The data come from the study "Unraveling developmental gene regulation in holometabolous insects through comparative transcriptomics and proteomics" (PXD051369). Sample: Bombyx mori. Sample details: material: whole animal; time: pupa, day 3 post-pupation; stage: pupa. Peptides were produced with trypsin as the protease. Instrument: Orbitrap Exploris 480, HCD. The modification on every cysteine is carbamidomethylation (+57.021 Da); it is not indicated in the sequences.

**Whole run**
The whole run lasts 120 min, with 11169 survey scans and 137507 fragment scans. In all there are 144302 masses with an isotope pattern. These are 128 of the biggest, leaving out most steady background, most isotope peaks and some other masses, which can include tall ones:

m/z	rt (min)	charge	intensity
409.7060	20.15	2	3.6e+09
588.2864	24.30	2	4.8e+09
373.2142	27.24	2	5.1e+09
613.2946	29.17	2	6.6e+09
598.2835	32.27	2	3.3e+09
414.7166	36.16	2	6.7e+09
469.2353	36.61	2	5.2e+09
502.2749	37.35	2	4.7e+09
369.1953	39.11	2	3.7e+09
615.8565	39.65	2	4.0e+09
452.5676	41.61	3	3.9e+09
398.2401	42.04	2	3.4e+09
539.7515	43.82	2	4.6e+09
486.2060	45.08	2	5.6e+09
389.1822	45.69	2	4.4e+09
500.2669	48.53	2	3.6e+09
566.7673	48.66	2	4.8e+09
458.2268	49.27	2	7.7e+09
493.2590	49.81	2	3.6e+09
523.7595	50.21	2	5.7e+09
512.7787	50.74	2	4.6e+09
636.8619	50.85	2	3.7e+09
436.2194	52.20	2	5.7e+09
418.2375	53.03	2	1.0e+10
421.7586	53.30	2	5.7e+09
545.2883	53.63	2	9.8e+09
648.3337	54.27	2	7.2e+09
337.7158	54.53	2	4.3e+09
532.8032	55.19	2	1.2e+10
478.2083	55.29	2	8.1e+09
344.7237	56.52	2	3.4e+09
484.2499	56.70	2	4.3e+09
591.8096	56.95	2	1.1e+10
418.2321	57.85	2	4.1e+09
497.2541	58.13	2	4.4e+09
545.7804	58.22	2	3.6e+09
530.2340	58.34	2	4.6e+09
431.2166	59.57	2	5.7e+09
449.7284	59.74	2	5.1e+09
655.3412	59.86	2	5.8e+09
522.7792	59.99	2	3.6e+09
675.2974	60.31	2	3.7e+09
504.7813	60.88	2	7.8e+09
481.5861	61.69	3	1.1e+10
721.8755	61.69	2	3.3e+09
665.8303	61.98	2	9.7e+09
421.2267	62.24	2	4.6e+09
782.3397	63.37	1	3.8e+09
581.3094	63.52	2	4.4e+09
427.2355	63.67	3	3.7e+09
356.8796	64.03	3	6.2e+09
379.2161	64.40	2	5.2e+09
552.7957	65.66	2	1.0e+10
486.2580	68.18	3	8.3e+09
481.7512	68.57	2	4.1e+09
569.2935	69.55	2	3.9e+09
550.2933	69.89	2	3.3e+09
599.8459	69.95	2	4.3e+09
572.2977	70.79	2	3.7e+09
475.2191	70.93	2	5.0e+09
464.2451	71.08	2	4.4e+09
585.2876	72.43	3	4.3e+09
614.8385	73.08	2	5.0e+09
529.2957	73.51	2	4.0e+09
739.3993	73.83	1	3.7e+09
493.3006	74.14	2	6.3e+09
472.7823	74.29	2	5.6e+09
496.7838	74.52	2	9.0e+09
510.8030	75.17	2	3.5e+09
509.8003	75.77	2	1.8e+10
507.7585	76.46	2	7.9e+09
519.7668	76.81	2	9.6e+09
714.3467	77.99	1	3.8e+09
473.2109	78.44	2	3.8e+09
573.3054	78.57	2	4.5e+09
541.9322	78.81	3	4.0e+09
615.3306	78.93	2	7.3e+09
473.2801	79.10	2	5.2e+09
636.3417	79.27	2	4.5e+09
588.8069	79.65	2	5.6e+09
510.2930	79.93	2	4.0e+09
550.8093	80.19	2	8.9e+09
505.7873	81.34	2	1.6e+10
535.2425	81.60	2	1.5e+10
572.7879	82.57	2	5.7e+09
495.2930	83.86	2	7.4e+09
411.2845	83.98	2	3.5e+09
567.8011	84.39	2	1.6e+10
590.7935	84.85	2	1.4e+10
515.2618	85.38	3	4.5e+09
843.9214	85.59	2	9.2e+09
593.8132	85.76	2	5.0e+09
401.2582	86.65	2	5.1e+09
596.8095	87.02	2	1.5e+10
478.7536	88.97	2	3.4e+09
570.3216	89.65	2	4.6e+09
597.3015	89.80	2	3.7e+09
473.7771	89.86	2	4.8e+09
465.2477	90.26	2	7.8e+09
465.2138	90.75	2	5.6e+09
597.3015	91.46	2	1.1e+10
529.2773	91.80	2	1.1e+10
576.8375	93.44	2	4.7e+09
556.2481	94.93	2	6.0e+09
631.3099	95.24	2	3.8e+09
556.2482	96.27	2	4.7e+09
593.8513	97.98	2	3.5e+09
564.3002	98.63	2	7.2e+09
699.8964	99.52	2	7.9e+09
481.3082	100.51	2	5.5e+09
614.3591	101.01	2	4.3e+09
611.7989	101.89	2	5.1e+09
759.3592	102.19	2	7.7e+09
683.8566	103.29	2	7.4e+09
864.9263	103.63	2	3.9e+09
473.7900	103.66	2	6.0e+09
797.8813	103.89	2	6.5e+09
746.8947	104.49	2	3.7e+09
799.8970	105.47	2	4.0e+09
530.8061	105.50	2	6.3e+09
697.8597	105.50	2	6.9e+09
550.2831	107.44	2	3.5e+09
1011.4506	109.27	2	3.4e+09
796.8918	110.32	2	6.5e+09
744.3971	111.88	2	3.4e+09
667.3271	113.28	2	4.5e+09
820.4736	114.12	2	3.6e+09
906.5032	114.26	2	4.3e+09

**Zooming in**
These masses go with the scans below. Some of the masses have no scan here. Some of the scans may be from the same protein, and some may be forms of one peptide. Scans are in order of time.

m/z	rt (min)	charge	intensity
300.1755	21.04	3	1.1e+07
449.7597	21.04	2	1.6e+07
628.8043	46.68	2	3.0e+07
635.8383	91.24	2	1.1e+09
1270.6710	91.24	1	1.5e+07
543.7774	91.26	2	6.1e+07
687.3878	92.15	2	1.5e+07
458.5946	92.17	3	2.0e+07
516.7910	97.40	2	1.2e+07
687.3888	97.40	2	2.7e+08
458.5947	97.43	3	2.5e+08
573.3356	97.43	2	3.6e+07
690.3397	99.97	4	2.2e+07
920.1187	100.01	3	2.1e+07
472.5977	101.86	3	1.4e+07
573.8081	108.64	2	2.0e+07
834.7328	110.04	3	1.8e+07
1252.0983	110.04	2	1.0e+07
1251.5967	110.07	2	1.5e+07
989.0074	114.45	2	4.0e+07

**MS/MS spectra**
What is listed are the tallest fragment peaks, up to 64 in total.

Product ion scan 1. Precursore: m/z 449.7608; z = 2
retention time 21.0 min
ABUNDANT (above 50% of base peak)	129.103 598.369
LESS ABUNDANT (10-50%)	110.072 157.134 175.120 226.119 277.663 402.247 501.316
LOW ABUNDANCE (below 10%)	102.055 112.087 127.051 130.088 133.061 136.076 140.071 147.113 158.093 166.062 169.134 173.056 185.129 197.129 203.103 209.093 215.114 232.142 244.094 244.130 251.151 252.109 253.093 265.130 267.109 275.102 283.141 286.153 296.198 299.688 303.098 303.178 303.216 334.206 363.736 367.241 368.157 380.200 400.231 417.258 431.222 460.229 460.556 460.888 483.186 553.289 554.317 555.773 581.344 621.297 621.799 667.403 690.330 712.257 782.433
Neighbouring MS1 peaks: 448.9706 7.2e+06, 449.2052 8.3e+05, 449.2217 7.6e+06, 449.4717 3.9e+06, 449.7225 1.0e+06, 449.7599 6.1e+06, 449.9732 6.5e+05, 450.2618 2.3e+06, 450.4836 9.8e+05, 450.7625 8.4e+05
Sequence: GDKPVVAGR
Probability: 99%
Source protein: Protein disulfide-isomerase (erp57, Q587N3)
Ions assigned: 112.087: immonium R-17, 158.093: y_1-17, 173.056: b_2, 175.120: y_1, 215.114: y_2-17, 232.142: y_2, 283.141: b_3-18, 286.153: y_3-17, 296.198: internal-PVV, 299.688: y_6^2+, 303.178: y_3, 363.736: y_7^2+, 402.247: y_4, 501.316: y_5, 581.344: y_6-17, 598.369: y_6
Further peaks fit a co-eluting peptide: AITEHDQTDDIHNKR [z=4] - 185.129: b_2, 303.216: y_2, 417.258: y_3, 554.317: y_4, 667.403: y_5, 782.433: y_6

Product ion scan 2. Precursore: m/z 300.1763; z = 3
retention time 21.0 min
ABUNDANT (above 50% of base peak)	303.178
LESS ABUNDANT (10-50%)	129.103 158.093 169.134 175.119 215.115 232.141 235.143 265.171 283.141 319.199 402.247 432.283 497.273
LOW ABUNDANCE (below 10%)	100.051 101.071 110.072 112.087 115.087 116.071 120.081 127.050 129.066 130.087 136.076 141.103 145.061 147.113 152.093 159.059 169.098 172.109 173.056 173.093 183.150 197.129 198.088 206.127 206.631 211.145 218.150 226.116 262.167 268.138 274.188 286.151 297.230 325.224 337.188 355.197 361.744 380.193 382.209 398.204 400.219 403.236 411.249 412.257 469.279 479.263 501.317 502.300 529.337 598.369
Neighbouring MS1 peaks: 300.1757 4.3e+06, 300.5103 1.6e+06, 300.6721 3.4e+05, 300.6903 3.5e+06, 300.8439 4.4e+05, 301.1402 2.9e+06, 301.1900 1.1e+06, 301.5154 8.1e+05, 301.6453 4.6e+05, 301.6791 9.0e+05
The same neutral mass as scan 1, in a different charge state and at about the same time. The peaks in common include that scan's b_2, y_1, y_2, y_3, y_4, y_5 and y_6.
Sequence: GDKPVVAGR
Probability: 99%
Source protein: Protein disulfide-isomerase (erp57, Q587N3)
Ions assigned: 101.071: internal-AG-28, 112.087: immonium R-17, 129.066: internal-AG, 145.061: a_2, 152.093: y_3^2+, 158.093: y_1-17, 169.134: internal-PV-28, 173.056: b_2, 175.119: y_1, 197.129: internal-PV, 215.115: y_2-17, 232.141: y_2, 283.141: b_3-18, 286.151: y_3-17, 303.178: y_3, 325.224: internal-KPV, 380.193: b_4-18, 398.204: b_4, 402.247: y_4, 469.279: a_5, 479.263: b_5-18, 497.273: b_5, 501.317: y_5, 598.369: y_6

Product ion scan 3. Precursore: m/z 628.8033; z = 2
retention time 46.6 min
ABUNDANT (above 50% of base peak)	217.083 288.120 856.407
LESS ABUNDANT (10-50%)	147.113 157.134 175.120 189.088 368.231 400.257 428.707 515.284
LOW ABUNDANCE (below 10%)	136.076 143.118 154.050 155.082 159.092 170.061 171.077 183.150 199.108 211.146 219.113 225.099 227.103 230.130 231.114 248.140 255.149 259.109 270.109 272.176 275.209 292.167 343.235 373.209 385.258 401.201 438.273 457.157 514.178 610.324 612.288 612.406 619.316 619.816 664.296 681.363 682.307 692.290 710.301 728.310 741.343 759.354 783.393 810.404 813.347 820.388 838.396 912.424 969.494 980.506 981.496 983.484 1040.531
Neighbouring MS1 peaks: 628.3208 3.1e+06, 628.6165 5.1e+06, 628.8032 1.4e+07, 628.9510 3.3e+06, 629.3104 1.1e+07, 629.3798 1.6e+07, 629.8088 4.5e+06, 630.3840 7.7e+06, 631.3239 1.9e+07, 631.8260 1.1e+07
Sequence: SEAIPEN(+0.98)DGPVK
Probability: 98%
Source protein: Protein disulfide-isomerase (erp57, Q587N3)
Ions assigned: 147.113: y_1, 155.082: internal-GP, 183.150: internal-IP-28, 189.088: a_2, 199.108: internal-PE-28, 211.146: internal-IP, 217.083: b_2, 227.103: internal-PE, 270.109: b_3-18, 288.120: b_3, 343.235: y_3, 373.209: a_4, 400.257: y_4, 401.201: b_4, 428.707: y_8^2+, 457.157: internal-PEN(+0.98)D, 514.178: internal-PEN(+0.98)DG, 515.284: y_5, 741.343: y_7-18, 759.354: y_7, 838.396: y_8-18, 856.407: y_8, 969.494: y_9, 1040.531: y_10

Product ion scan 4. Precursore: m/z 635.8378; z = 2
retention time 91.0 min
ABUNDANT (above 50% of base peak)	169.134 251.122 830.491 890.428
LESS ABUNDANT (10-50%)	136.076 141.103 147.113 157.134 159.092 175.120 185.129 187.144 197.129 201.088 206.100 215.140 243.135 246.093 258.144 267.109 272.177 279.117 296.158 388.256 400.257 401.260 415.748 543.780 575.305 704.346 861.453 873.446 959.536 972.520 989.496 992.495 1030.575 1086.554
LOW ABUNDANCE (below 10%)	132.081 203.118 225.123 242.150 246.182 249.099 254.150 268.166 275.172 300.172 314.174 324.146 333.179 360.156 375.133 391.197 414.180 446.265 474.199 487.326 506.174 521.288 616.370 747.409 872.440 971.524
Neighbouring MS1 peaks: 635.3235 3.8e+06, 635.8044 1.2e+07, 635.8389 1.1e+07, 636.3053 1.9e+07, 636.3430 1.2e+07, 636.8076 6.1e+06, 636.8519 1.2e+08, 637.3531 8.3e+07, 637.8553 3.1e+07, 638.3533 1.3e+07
Sequence: LAPVWEELGEK
Probability: 99%
Source protein: Protein disulfide-isomerase (erp57, Q587N3)
Ions assigned: 147.113: y_1, 157.134: a_2, 159.092: immonium W, 185.129: b_2, 258.144: y_2-18, 268.166: internal-APV, 333.179: y_3, 446.265: y_4, 543.780: y_9^2+, 575.305: y_5, 704.346: y_6, 890.428: y_7, 989.496: y_8, 1086.554: y_9

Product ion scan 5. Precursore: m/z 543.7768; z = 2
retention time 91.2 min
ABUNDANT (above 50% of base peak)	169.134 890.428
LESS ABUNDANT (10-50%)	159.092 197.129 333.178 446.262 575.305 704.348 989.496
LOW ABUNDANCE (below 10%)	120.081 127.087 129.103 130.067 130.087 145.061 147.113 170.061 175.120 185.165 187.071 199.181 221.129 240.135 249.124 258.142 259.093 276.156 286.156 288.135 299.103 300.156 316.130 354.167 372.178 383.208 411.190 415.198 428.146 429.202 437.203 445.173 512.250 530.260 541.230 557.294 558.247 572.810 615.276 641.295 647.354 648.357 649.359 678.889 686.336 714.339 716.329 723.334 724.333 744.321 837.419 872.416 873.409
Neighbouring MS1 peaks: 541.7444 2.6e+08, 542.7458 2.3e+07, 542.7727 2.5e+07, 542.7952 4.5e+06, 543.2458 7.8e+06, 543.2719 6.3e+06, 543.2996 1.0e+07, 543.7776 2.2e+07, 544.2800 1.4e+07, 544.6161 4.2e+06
Relative to scan 4, the neutral mass is about 184.12 Da lighter. The two peak together, so the shorter may have broken off the longer in the ion source. Recurring here: that scan's y_1, y_3, y_4, y_5, y_6, y_7 and y_8.
Sequence: PVWEELGEK
Probability: 99%
Source protein: Protein disulfide-isomerase (erp57, Q587N3)
Ions assigned: 129.103: y_1-18, 130.087: y_1-17, 147.113: y_1, 159.092: immonium W, 169.134: a_2, 187.071: internal-GE, 197.129: b_2, 258.142: y_2-18, 259.093: internal-EE, 276.156: y_2, 286.156: internal-VW, 288.135: internal-WE-28, 300.156: internal-ELG, 316.130: internal-WE, 333.178: y_3, 354.167: internal-EEL-18, 372.178: internal-EEL, 383.208: b_3, 415.198: internal-VWE, 429.202: internal-EELG, 437.203: y_7-17^2+, 445.173: internal-WEE, 446.262: y_4, 512.250: b_4, 557.294: y_5-18, 575.305: y_5, 641.295: b_5, 686.336: y_6-18, 704.348: y_6, 872.416: y_7-18, 873.409: y_7-17, 890.428: y_7, 989.496: y_8

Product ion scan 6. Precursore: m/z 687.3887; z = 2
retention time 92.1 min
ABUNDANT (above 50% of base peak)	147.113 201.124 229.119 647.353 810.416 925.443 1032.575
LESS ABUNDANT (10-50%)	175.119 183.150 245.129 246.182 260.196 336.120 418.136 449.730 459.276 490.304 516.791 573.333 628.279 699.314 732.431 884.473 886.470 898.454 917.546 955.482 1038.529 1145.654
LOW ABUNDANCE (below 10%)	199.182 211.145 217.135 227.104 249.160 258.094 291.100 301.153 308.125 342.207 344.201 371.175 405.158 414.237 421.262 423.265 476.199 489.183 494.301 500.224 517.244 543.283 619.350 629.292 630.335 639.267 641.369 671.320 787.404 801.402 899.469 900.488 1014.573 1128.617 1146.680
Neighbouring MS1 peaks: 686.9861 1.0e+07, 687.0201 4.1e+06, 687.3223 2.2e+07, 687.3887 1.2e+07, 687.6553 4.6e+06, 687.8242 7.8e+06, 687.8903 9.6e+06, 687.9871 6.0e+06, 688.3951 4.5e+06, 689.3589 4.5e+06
Sequence: DLLDGKLEPFVK
Probability: 99%
Source protein: Protein disulfide-isomerase (erp57, Q587N3)
Ions assigned: 147.113: y_1, 201.124: a_2, 217.135: internal-PF-28, 227.104: internal-EP, 229.119: b_2, 245.129: internal-PF, 246.182: y_2, 301.153: internal-DGK, 342.207: b_3, 414.237: internal-LDGK, 459.276: y_8^2+, 490.304: y_4, 516.791: y_9^2+, 573.333: y_10^2+, 619.350: y_5, 732.431: y_6, 884.473: b_8, 917.546: y_8, 1014.573: y_9-18, 1032.575: y_9, 1145.654: y_10
Further peaks fit a co-eluting peptide: DGYIDYPEFVR [z=2] - 175.119: y_1, 336.120: b_3, 647.353: y_5, 810.416: y_6, 925.443: y_7, 1038.529: y_8

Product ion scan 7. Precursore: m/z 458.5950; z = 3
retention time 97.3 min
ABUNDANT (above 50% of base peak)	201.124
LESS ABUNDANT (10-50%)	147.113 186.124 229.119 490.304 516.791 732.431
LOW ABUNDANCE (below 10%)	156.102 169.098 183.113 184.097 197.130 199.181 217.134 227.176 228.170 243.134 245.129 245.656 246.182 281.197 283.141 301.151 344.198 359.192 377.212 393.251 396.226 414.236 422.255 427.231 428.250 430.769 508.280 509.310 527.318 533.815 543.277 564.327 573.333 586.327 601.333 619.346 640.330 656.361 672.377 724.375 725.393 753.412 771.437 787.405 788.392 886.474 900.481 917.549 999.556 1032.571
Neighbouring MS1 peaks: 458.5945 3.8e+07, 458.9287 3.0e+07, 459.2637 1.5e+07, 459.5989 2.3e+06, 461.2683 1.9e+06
Same neutral mass as scan 6, in a different charge state, but 5 min later. Recurring here: that scan's y_2, y_4, y_5, y_6, y_8, y_9, y_9^2+ and y_10^2+.
Sequence: DLLDGKLEPFVK
Probability: 99%
Source protein: Protein disulfide-isomerase (erp57, Q587N3)
Ions assigned: 147.113: y_1, 186.124: internal-GK, 197.130: y_3^2+, 199.181: internal-LL-28, 201.124: a_2, 217.134: internal-PF-28, 227.176: internal-LL, 228.170: y_2-18, 229.119: b_2, 243.134: internal-LE, 245.129: internal-PF, 245.656: y_4^2+, 246.182: y_2, 301.151: internal-DGK, 344.198: internal-PFV, 393.251: y_3, 414.236: internal-LDGK, 422.255: y_7-17^2+, 428.250: internal-GKLE, 430.769: y_7^2+, 490.304: y_4, 508.280: y_9-17^2+, 516.791: y_9^2+, 564.327: y_10-18^2+, 573.333: y_10^2+, 601.333: y_5-18, 619.346: y_5, 732.431: y_6, 917.549: y_8, 1032.571: y_9

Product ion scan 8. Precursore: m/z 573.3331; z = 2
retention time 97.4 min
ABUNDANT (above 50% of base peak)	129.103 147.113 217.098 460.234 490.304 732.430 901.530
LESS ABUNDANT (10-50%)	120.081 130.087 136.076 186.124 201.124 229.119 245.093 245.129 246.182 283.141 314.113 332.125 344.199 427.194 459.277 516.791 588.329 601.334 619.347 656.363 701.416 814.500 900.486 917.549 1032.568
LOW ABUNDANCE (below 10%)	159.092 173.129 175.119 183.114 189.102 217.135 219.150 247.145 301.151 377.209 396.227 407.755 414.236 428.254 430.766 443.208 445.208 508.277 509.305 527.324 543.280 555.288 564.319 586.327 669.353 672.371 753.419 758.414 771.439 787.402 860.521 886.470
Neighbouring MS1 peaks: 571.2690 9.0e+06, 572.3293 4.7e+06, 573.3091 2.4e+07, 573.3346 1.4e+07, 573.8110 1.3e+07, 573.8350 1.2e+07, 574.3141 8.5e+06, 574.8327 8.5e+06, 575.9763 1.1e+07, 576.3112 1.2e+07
Relative to scan 6, the neutral mass is about 228.11 Da lighter. Recurring here: that scan's y_2, y_4, y_5, y_6, y_8, y_8^2+, y_9 and y_9^2+. Moved by the same mass: scan 6's b_8 to 656.363 (b_6 here).
Sequence: LDGKLEPFVK
Probability: 99%
Source protein: Protein disulfide-isomerase (erp57, Q587N3)
Ions assigned: 120.081: immonium F, 129.103: y_1-18, 130.087: y_1-17, 147.113: y_1, 186.124: internal-GK, 201.124: a_2, 217.135: internal-PF-28, 219.150: internal-FV-28, 229.119: b_2, 245.129: internal-PF, 246.182: y_2, 247.145: internal-FV, 301.151: internal-DGK, 344.199: internal-PFV, 377.209: b_7^2+, 396.227: b_4-18, 414.236: b_4, 428.254: internal-GKLE, 430.766: y_7^2+, 459.277: y_8^2+, 490.304: y_4, 508.277: y_9-17^2+, 509.305: b_5-18, 516.791: y_9^2+, 527.324: b_5, 601.334: y_5-18, 619.347: y_5, 656.363: b_6, 732.430: y_6, 753.419: b_7, 860.521: y_7, 900.486: b_8, 917.549: y_8, 1032.568: y_9

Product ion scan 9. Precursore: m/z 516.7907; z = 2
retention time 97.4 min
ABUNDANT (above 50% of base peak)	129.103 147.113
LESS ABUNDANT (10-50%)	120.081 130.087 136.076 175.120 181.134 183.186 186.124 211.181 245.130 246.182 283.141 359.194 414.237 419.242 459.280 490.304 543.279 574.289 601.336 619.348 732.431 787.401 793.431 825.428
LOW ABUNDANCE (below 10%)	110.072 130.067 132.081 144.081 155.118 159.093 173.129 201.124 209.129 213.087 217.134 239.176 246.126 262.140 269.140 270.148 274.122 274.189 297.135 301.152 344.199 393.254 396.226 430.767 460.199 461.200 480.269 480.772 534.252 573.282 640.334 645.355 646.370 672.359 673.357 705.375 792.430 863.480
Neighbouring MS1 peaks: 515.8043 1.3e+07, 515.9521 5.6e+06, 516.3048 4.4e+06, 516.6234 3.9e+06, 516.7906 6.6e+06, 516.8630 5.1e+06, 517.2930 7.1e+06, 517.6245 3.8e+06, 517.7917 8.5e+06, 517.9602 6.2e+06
Against scan 8, the neutral mass is about 113.08 Da lighter. The two peak together, so the shorter may have broken off the longer in the ion source. The peaks in common include scan 8's y_1, y_2, y_4, y_5, y_6, y_7^2+ and y_8^2+. Shifted by that mass: that scan's b_4 to 301.152 (b_3 here), b_5 to 414.237 (b_4 here), b_6 to 543.279 (b_5 here), b_7 to 640.334 (b_6 here), b_8 to 787.401 (b_7 here).
Sequence: DGKLEPFVK
Probability: 99%
Source protein: Protein disulfide-isomerase (erp57, Q587N3)
Ions assigned: 120.081: immonium F, 129.103: y_1-18, 130.087: y_1-17, 147.113: y_1, 246.182: y_2, 283.141: b_3-18, 301.152: b_3, 344.199: internal-PFV, 393.254: y_3, 396.226: b_4-18, 414.237: b_4, 430.767: y_7^2+, 459.280: y_8^2+, 490.304: y_4, 543.279: b_5, 601.336: y_5-18, 619.348: y_5, 640.334: b_6, 732.431: y_6, 787.401: b_7

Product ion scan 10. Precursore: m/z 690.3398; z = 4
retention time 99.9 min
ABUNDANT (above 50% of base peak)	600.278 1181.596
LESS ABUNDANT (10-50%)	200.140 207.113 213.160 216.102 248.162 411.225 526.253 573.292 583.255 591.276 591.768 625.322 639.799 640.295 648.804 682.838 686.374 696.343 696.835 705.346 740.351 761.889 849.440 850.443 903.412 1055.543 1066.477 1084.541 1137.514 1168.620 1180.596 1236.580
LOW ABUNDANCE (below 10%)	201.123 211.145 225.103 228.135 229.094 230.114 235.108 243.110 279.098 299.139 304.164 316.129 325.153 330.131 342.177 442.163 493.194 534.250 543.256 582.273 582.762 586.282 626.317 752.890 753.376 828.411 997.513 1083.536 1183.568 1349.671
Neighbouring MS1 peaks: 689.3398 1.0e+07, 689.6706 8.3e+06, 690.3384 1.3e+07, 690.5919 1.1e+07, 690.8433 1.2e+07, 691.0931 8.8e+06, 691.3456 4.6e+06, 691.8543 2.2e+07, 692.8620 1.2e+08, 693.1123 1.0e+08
Sequence: QKDNIHDFSNPLIVAYYDVDYTK
Probability: 99%
Source protein: Protein disulfide-isomerase (erp57, Q587N3)
Ions assigned: 200.140: internal-NI-28, 211.145: internal-PL, 213.160: internal-IV, 228.135: internal-NI, 235.108: b_4-17^2+, 248.162: y_2, 279.098: internal-YD, 330.131: internal-DVD, 411.225: y_3, 442.163: internal-YYD, 493.194: internal-YDVD, 526.253: y_4, 534.250: b_9-18^2+, 543.256: b_9^2+, 591.276: b_10-18^2+, 591.768: b_10-17^2+, 600.278: b_10^2+, 625.322: y_5, 639.799: b_11-18^2+, 640.295: b_11-17^2+, 648.804: b_11^2+, 696.343: b_12-18^2+, 696.835: b_12-17^2+, 705.346: b_12^2+, 740.351: y_6, 752.890: b_13-18^2+, 753.376: b_13-17^2+, 761.889: b_13^2+, 903.412: y_7, 1066.477: y_8, 1137.514: y_9, 1236.580: y_10, 1349.671: y_11

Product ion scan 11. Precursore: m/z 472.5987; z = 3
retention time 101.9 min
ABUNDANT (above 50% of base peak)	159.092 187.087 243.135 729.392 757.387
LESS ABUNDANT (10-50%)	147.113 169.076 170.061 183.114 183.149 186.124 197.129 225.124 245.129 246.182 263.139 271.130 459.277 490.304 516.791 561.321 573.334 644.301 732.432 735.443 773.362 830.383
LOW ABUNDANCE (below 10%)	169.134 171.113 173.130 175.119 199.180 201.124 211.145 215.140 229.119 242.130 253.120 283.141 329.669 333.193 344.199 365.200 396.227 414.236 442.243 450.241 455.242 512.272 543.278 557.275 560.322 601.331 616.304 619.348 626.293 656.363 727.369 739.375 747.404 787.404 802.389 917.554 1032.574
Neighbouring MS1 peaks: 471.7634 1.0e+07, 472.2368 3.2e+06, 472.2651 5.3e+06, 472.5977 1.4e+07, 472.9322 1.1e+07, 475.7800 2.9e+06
Compared with scan 7, the neutral mass is about 42.01 Da heavier. Shared peaks include that scan's y_3^2+, y_4, y_5, y_6, y_8, y_9, y_9^2+ and y_10^2+. Shifted by that mass: that scan's b_2 to 271.130.
Sequence: (+42.01)-DLLDGKLEPFVK
Probability: 80%
Source protein: Protein disulfide-isomerase (erp57, Q587N3), if the peptide is right
Ions assigned: 147.113: y_1, 197.129: y_3^2+, 243.135: a_2, 246.182: y_2, 253.120: b_2-18, 271.130: b_2, 344.199: internal-PFV, 414.236: internal-LDGK, 459.277: y_8^2+, 490.304: y_4, 512.272: b_9^2+, 516.791: y_9^2+, 573.334: y_10^2+, 601.331: y_5-18, 619.348: y_5, 732.432: y_6, 917.554: y_8, 1032.574: y_9

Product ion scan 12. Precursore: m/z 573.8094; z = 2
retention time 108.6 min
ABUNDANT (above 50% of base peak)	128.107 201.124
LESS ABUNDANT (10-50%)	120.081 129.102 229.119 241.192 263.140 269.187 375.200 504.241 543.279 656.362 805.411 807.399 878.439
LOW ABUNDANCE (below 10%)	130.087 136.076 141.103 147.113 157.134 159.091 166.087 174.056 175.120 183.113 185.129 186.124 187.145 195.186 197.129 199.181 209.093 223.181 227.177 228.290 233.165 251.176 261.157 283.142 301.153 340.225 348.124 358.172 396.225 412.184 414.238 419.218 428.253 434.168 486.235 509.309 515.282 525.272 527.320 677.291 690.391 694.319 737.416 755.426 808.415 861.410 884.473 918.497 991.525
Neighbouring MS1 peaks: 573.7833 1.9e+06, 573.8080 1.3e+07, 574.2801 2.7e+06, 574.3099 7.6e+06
Against scan 6, this peptide measures about 227.16 Da lighter. Recurring here: scan 6's b_2 and b_8. Moved by the same mass: that scan's y_4 to 263.140 (y_2 here), y_8 to 690.391 (y_6 here), y_9 to 805.411 (y_7 here), y_10 to 918.497 (y_8 here).
Sequence: DLLDGKLEPF
Probability: 99%
Source protein: Protein disulfide-isomerase (erp57, Q587N3)
Ions assigned: 120.081: immonium F, 166.087: y_1, 201.124: a_2, 229.119: b_2, 263.140: y_2, 301.153: internal-DGK, 414.238: internal-LDGK, 428.253: internal-GKLE, 690.391: y_6, 737.416: b_7-18, 755.426: b_7, 805.411: y_7, 884.473: b_8, 918.497: y_8

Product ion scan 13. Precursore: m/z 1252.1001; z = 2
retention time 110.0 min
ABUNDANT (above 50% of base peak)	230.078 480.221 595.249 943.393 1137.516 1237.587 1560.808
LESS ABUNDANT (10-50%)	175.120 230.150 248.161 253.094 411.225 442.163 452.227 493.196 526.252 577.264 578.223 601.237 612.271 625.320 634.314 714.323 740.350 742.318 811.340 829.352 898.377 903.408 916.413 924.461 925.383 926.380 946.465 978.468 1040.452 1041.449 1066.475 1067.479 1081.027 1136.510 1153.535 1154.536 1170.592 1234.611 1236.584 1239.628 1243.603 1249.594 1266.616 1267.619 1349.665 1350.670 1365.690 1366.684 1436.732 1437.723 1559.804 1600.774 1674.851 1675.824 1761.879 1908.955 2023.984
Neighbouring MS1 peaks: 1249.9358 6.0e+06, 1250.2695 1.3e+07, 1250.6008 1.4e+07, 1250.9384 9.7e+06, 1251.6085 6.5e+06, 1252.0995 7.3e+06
Sequence: DNIHDFSNPLIVAYYDVDYTK with an M+1 precursor
Probability: 99%
Source protein: Protein disulfide-isomerase (erp57, Q587N3)
Ions assigned: 230.078: b_2, 230.150: y_2-18, 248.161: y_2, 253.094: internal-HD, 411.225: y_3, 442.163: internal-YYD, 452.227: a_4, 480.221: b_4, 493.196: internal-YDVD, 526.252: y_4, 577.264: b_10^2+, 578.223: b_5-17, 595.249: b_5, 625.320: y_5, 714.323: a_6, 740.350: y_6, 742.318: b_6, 811.340: b_7-18, 829.352: b_7, 903.408: y_7, 925.383: b_8-18, 926.380: b_8-18 13C, 943.393: b_8, 1040.452: b_9, 1041.449: b_9 13C, 1066.475: y_8, 1067.479: y_8 13C, 1136.510: b_10-17, 1137.516: y_9, 1153.535: b_10, 1154.536: b_10 13C, 1236.584: y_10, 1237.587: y_10 13C, 1249.594: b_11-17, 1266.616: b_11, 1267.619: b_11 13C, 1349.665: y_11, 1350.670: y_11 13C, 1365.690: b_12, 1366.684: b_12 13C, 1436.732: b_13, 1437.723: b_13 13C, 1559.804: y_13, 1560.808: y_13 13C

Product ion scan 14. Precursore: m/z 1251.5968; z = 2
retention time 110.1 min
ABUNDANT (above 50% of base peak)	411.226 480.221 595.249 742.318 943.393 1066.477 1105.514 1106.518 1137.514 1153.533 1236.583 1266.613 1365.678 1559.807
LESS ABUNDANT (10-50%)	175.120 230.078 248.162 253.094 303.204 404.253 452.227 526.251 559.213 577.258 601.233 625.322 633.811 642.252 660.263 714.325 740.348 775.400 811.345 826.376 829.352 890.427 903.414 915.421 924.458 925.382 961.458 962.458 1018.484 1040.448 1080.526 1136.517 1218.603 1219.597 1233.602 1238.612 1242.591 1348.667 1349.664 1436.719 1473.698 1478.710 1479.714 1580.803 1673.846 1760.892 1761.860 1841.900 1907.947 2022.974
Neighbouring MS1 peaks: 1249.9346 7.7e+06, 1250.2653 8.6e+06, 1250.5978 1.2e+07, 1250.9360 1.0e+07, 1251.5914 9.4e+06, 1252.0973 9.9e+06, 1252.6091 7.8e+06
Compared with scan 10, this peptide measures about 256.15 Da lighter. The peaks in common include that scan's y_4, y_5, y_6, y_7, y_8, y_9, y_10 and y_11. Shifted by that mass, divided by the ion's charge: that scan's b_13^2+ to 633.811 (b_11^2+ here).
Sequence: DNIHDFSNPLIVAYYDVDYTK
Probability: 99%
Source protein: Protein disulfide-isomerase (erp57, Q587N3)
Ions assigned: 230.078: b_2, 248.162: y_2, 253.094: internal-HD, 411.226: y_3, 452.227: a_4, 480.221: b_4, 526.251: y_4, 595.249: b_5, 625.322: y_5, 633.811: b_11^2+, 714.325: a_6, 740.348: y_6, 742.318: b_6, 811.345: b_7-18, 829.352: b_7, 903.414: y_7, 925.382: b_8-18, 943.393: b_8, 1040.448: b_9, 1066.477: y_8, 1080.526: y_18^2+, 1137.514: y_9, 1153.533: b_10, 1236.583: y_10, 1238.612: a_11, 1242.591: prec-18^2+, 1266.613: b_11, 1348.667: b_12-17, 1349.664: y_11, 1365.678: b_12, 1436.719: b_13, 1559.807: y_13, 1673.846: y_14, 1760.892: y_15, 1907.947: y_16, 2022.974: y_17

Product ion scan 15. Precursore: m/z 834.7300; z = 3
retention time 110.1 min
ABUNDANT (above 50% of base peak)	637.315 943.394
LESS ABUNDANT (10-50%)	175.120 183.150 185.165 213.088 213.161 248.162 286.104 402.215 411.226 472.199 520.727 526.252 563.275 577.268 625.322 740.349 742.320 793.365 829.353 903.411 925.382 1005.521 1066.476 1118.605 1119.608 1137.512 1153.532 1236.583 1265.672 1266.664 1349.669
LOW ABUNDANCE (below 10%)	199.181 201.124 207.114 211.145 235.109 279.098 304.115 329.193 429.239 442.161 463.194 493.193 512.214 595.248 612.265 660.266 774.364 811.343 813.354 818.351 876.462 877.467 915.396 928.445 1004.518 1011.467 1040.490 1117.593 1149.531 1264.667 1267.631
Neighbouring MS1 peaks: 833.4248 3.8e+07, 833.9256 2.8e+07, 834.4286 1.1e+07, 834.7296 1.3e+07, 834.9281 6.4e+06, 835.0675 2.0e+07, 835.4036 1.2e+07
Same neutral mass as scan 14, at another charge and at about the same time. Recurring here: that scan's y_4, y_5, y_6, y_7, y_8, y_9, y_10 and y_11.
Sequence: DNIHDFSNPLIVAYYDVDYTK
Probability: 99%
Source protein: Protein disulfide-isomerase (erp57, Q587N3)
Ions assigned: 183.150: internal-PL-28, 185.165: internal-IV-28, 207.114: internal-FS-28, 211.145: internal-PL, 213.161: internal-IV, 235.109: internal-FS, 248.162: y_2, 279.098: internal-YD, 411.226: y_3, 442.161: internal-YYD, 463.194: b_4-17, 472.199: b_8^2+, 493.193: internal-YDVD, 512.214: b_9-17^2+, 520.727: b_9^2+, 526.252: y_4, 577.268: b_10^2+, 595.248: b_5, 625.322: y_5, 740.349: y_6, 742.320: b_6, 811.343: b_7-18, 829.353: b_7, 903.411: y_7, 915.396: a_8, 925.382: b_8-18, 943.394: b_8, 1066.476: y_8, 1137.512: y_9, 1153.532: b_10, 1236.583: y_10, 1349.669: y_11

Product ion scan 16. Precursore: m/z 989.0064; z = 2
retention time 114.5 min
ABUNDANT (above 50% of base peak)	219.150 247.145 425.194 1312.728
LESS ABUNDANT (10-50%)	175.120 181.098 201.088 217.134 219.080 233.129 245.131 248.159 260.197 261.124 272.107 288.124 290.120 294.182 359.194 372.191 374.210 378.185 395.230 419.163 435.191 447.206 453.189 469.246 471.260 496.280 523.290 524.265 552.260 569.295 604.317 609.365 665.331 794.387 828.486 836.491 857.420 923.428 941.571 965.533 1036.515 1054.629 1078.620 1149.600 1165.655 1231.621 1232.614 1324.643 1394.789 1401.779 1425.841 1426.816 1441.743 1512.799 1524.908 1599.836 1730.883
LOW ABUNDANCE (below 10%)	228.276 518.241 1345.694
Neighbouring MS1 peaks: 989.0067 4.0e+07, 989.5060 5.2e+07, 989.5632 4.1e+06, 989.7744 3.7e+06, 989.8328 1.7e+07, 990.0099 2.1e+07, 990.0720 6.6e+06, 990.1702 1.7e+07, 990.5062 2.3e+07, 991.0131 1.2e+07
Sequence: FVMSAEFSIENLLTFTK
Probability: 99%
Source protein: Protein disulfide-isomerase (erp57, Q587N3)
Ions assigned: 201.088: internal-AE, 219.080: internal-MS, 219.150: a_2, 247.145: b_2, 248.159: y_2, 272.107: internal-MSA-18, 290.120: internal-MSA, 378.185: b_3, 395.230: y_3, 419.163: internal-MSAE, 435.191: internal-SAEF, 447.206: b_4-18, 496.280: y_4, 518.241: b_5-18, 609.365: y_5, 836.491: y_7, 857.420: y_15-17^2+, 965.533: y_8, 1078.620: y_9, 1165.655: y_10, 1312.728: y_11, 1512.799: y_13, 1599.836: y_14, 1730.883: y_15

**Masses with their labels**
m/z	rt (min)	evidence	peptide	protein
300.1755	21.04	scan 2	GDKPVVAGR	erp57
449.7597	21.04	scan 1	GDKPVVAGR	erp57
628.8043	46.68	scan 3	SEAIPEN(+0.98)DGPVK	erp57
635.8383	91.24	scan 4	LAPVWEELGEK	erp57
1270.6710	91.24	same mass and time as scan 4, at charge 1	LAPVWEELGEK	erp57
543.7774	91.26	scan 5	PVWEELGEK	erp57
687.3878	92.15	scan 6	DLLDGKLEPFVK	erp57
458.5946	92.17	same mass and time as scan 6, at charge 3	DLLDGKLEPFVK	erp57
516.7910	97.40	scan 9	DGKLEPFVK	erp57
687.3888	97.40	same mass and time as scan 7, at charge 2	DLLDGKLEPFVK	erp57
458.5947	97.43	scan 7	DLLDGKLEPFVK	erp57
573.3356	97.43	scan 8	LDGKLEPFVK	erp57
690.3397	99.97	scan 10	QKDNIHDFSNPLIVAYYDVDYTK	erp57
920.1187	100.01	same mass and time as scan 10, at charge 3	QKDNIHDFSNPLIVAYYDVDYTK	erp57
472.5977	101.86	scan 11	(+42.01)-DLLDGKLEPFVK (uncertain)	erp57, if the peptide is right
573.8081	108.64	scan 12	DLLDGKLEPF	erp57
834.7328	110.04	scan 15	DNIHDFSNPLIVAYYDVDYTK	erp57
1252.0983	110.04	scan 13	DNIHDFSNPLIVAYYDVDYTK with an M+1 precursor	erp57
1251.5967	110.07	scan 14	DNIHDFSNPLIVAYYDVDYTK	erp57
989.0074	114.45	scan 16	FVMSAEFSIENLLTFTK	erp57

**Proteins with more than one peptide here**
- Scans 1, 2, 3, 4, 5, 6, 7, 8, 9, 10, 12, 13, 14, 15 and 16: 11 peptides of Protein disulfide-isomerase (erp57, Q587N3). These scans cover residues 243-265, 311-319, 326-366 and 399-409 of its 491 residues. Scan 11 may belong here too.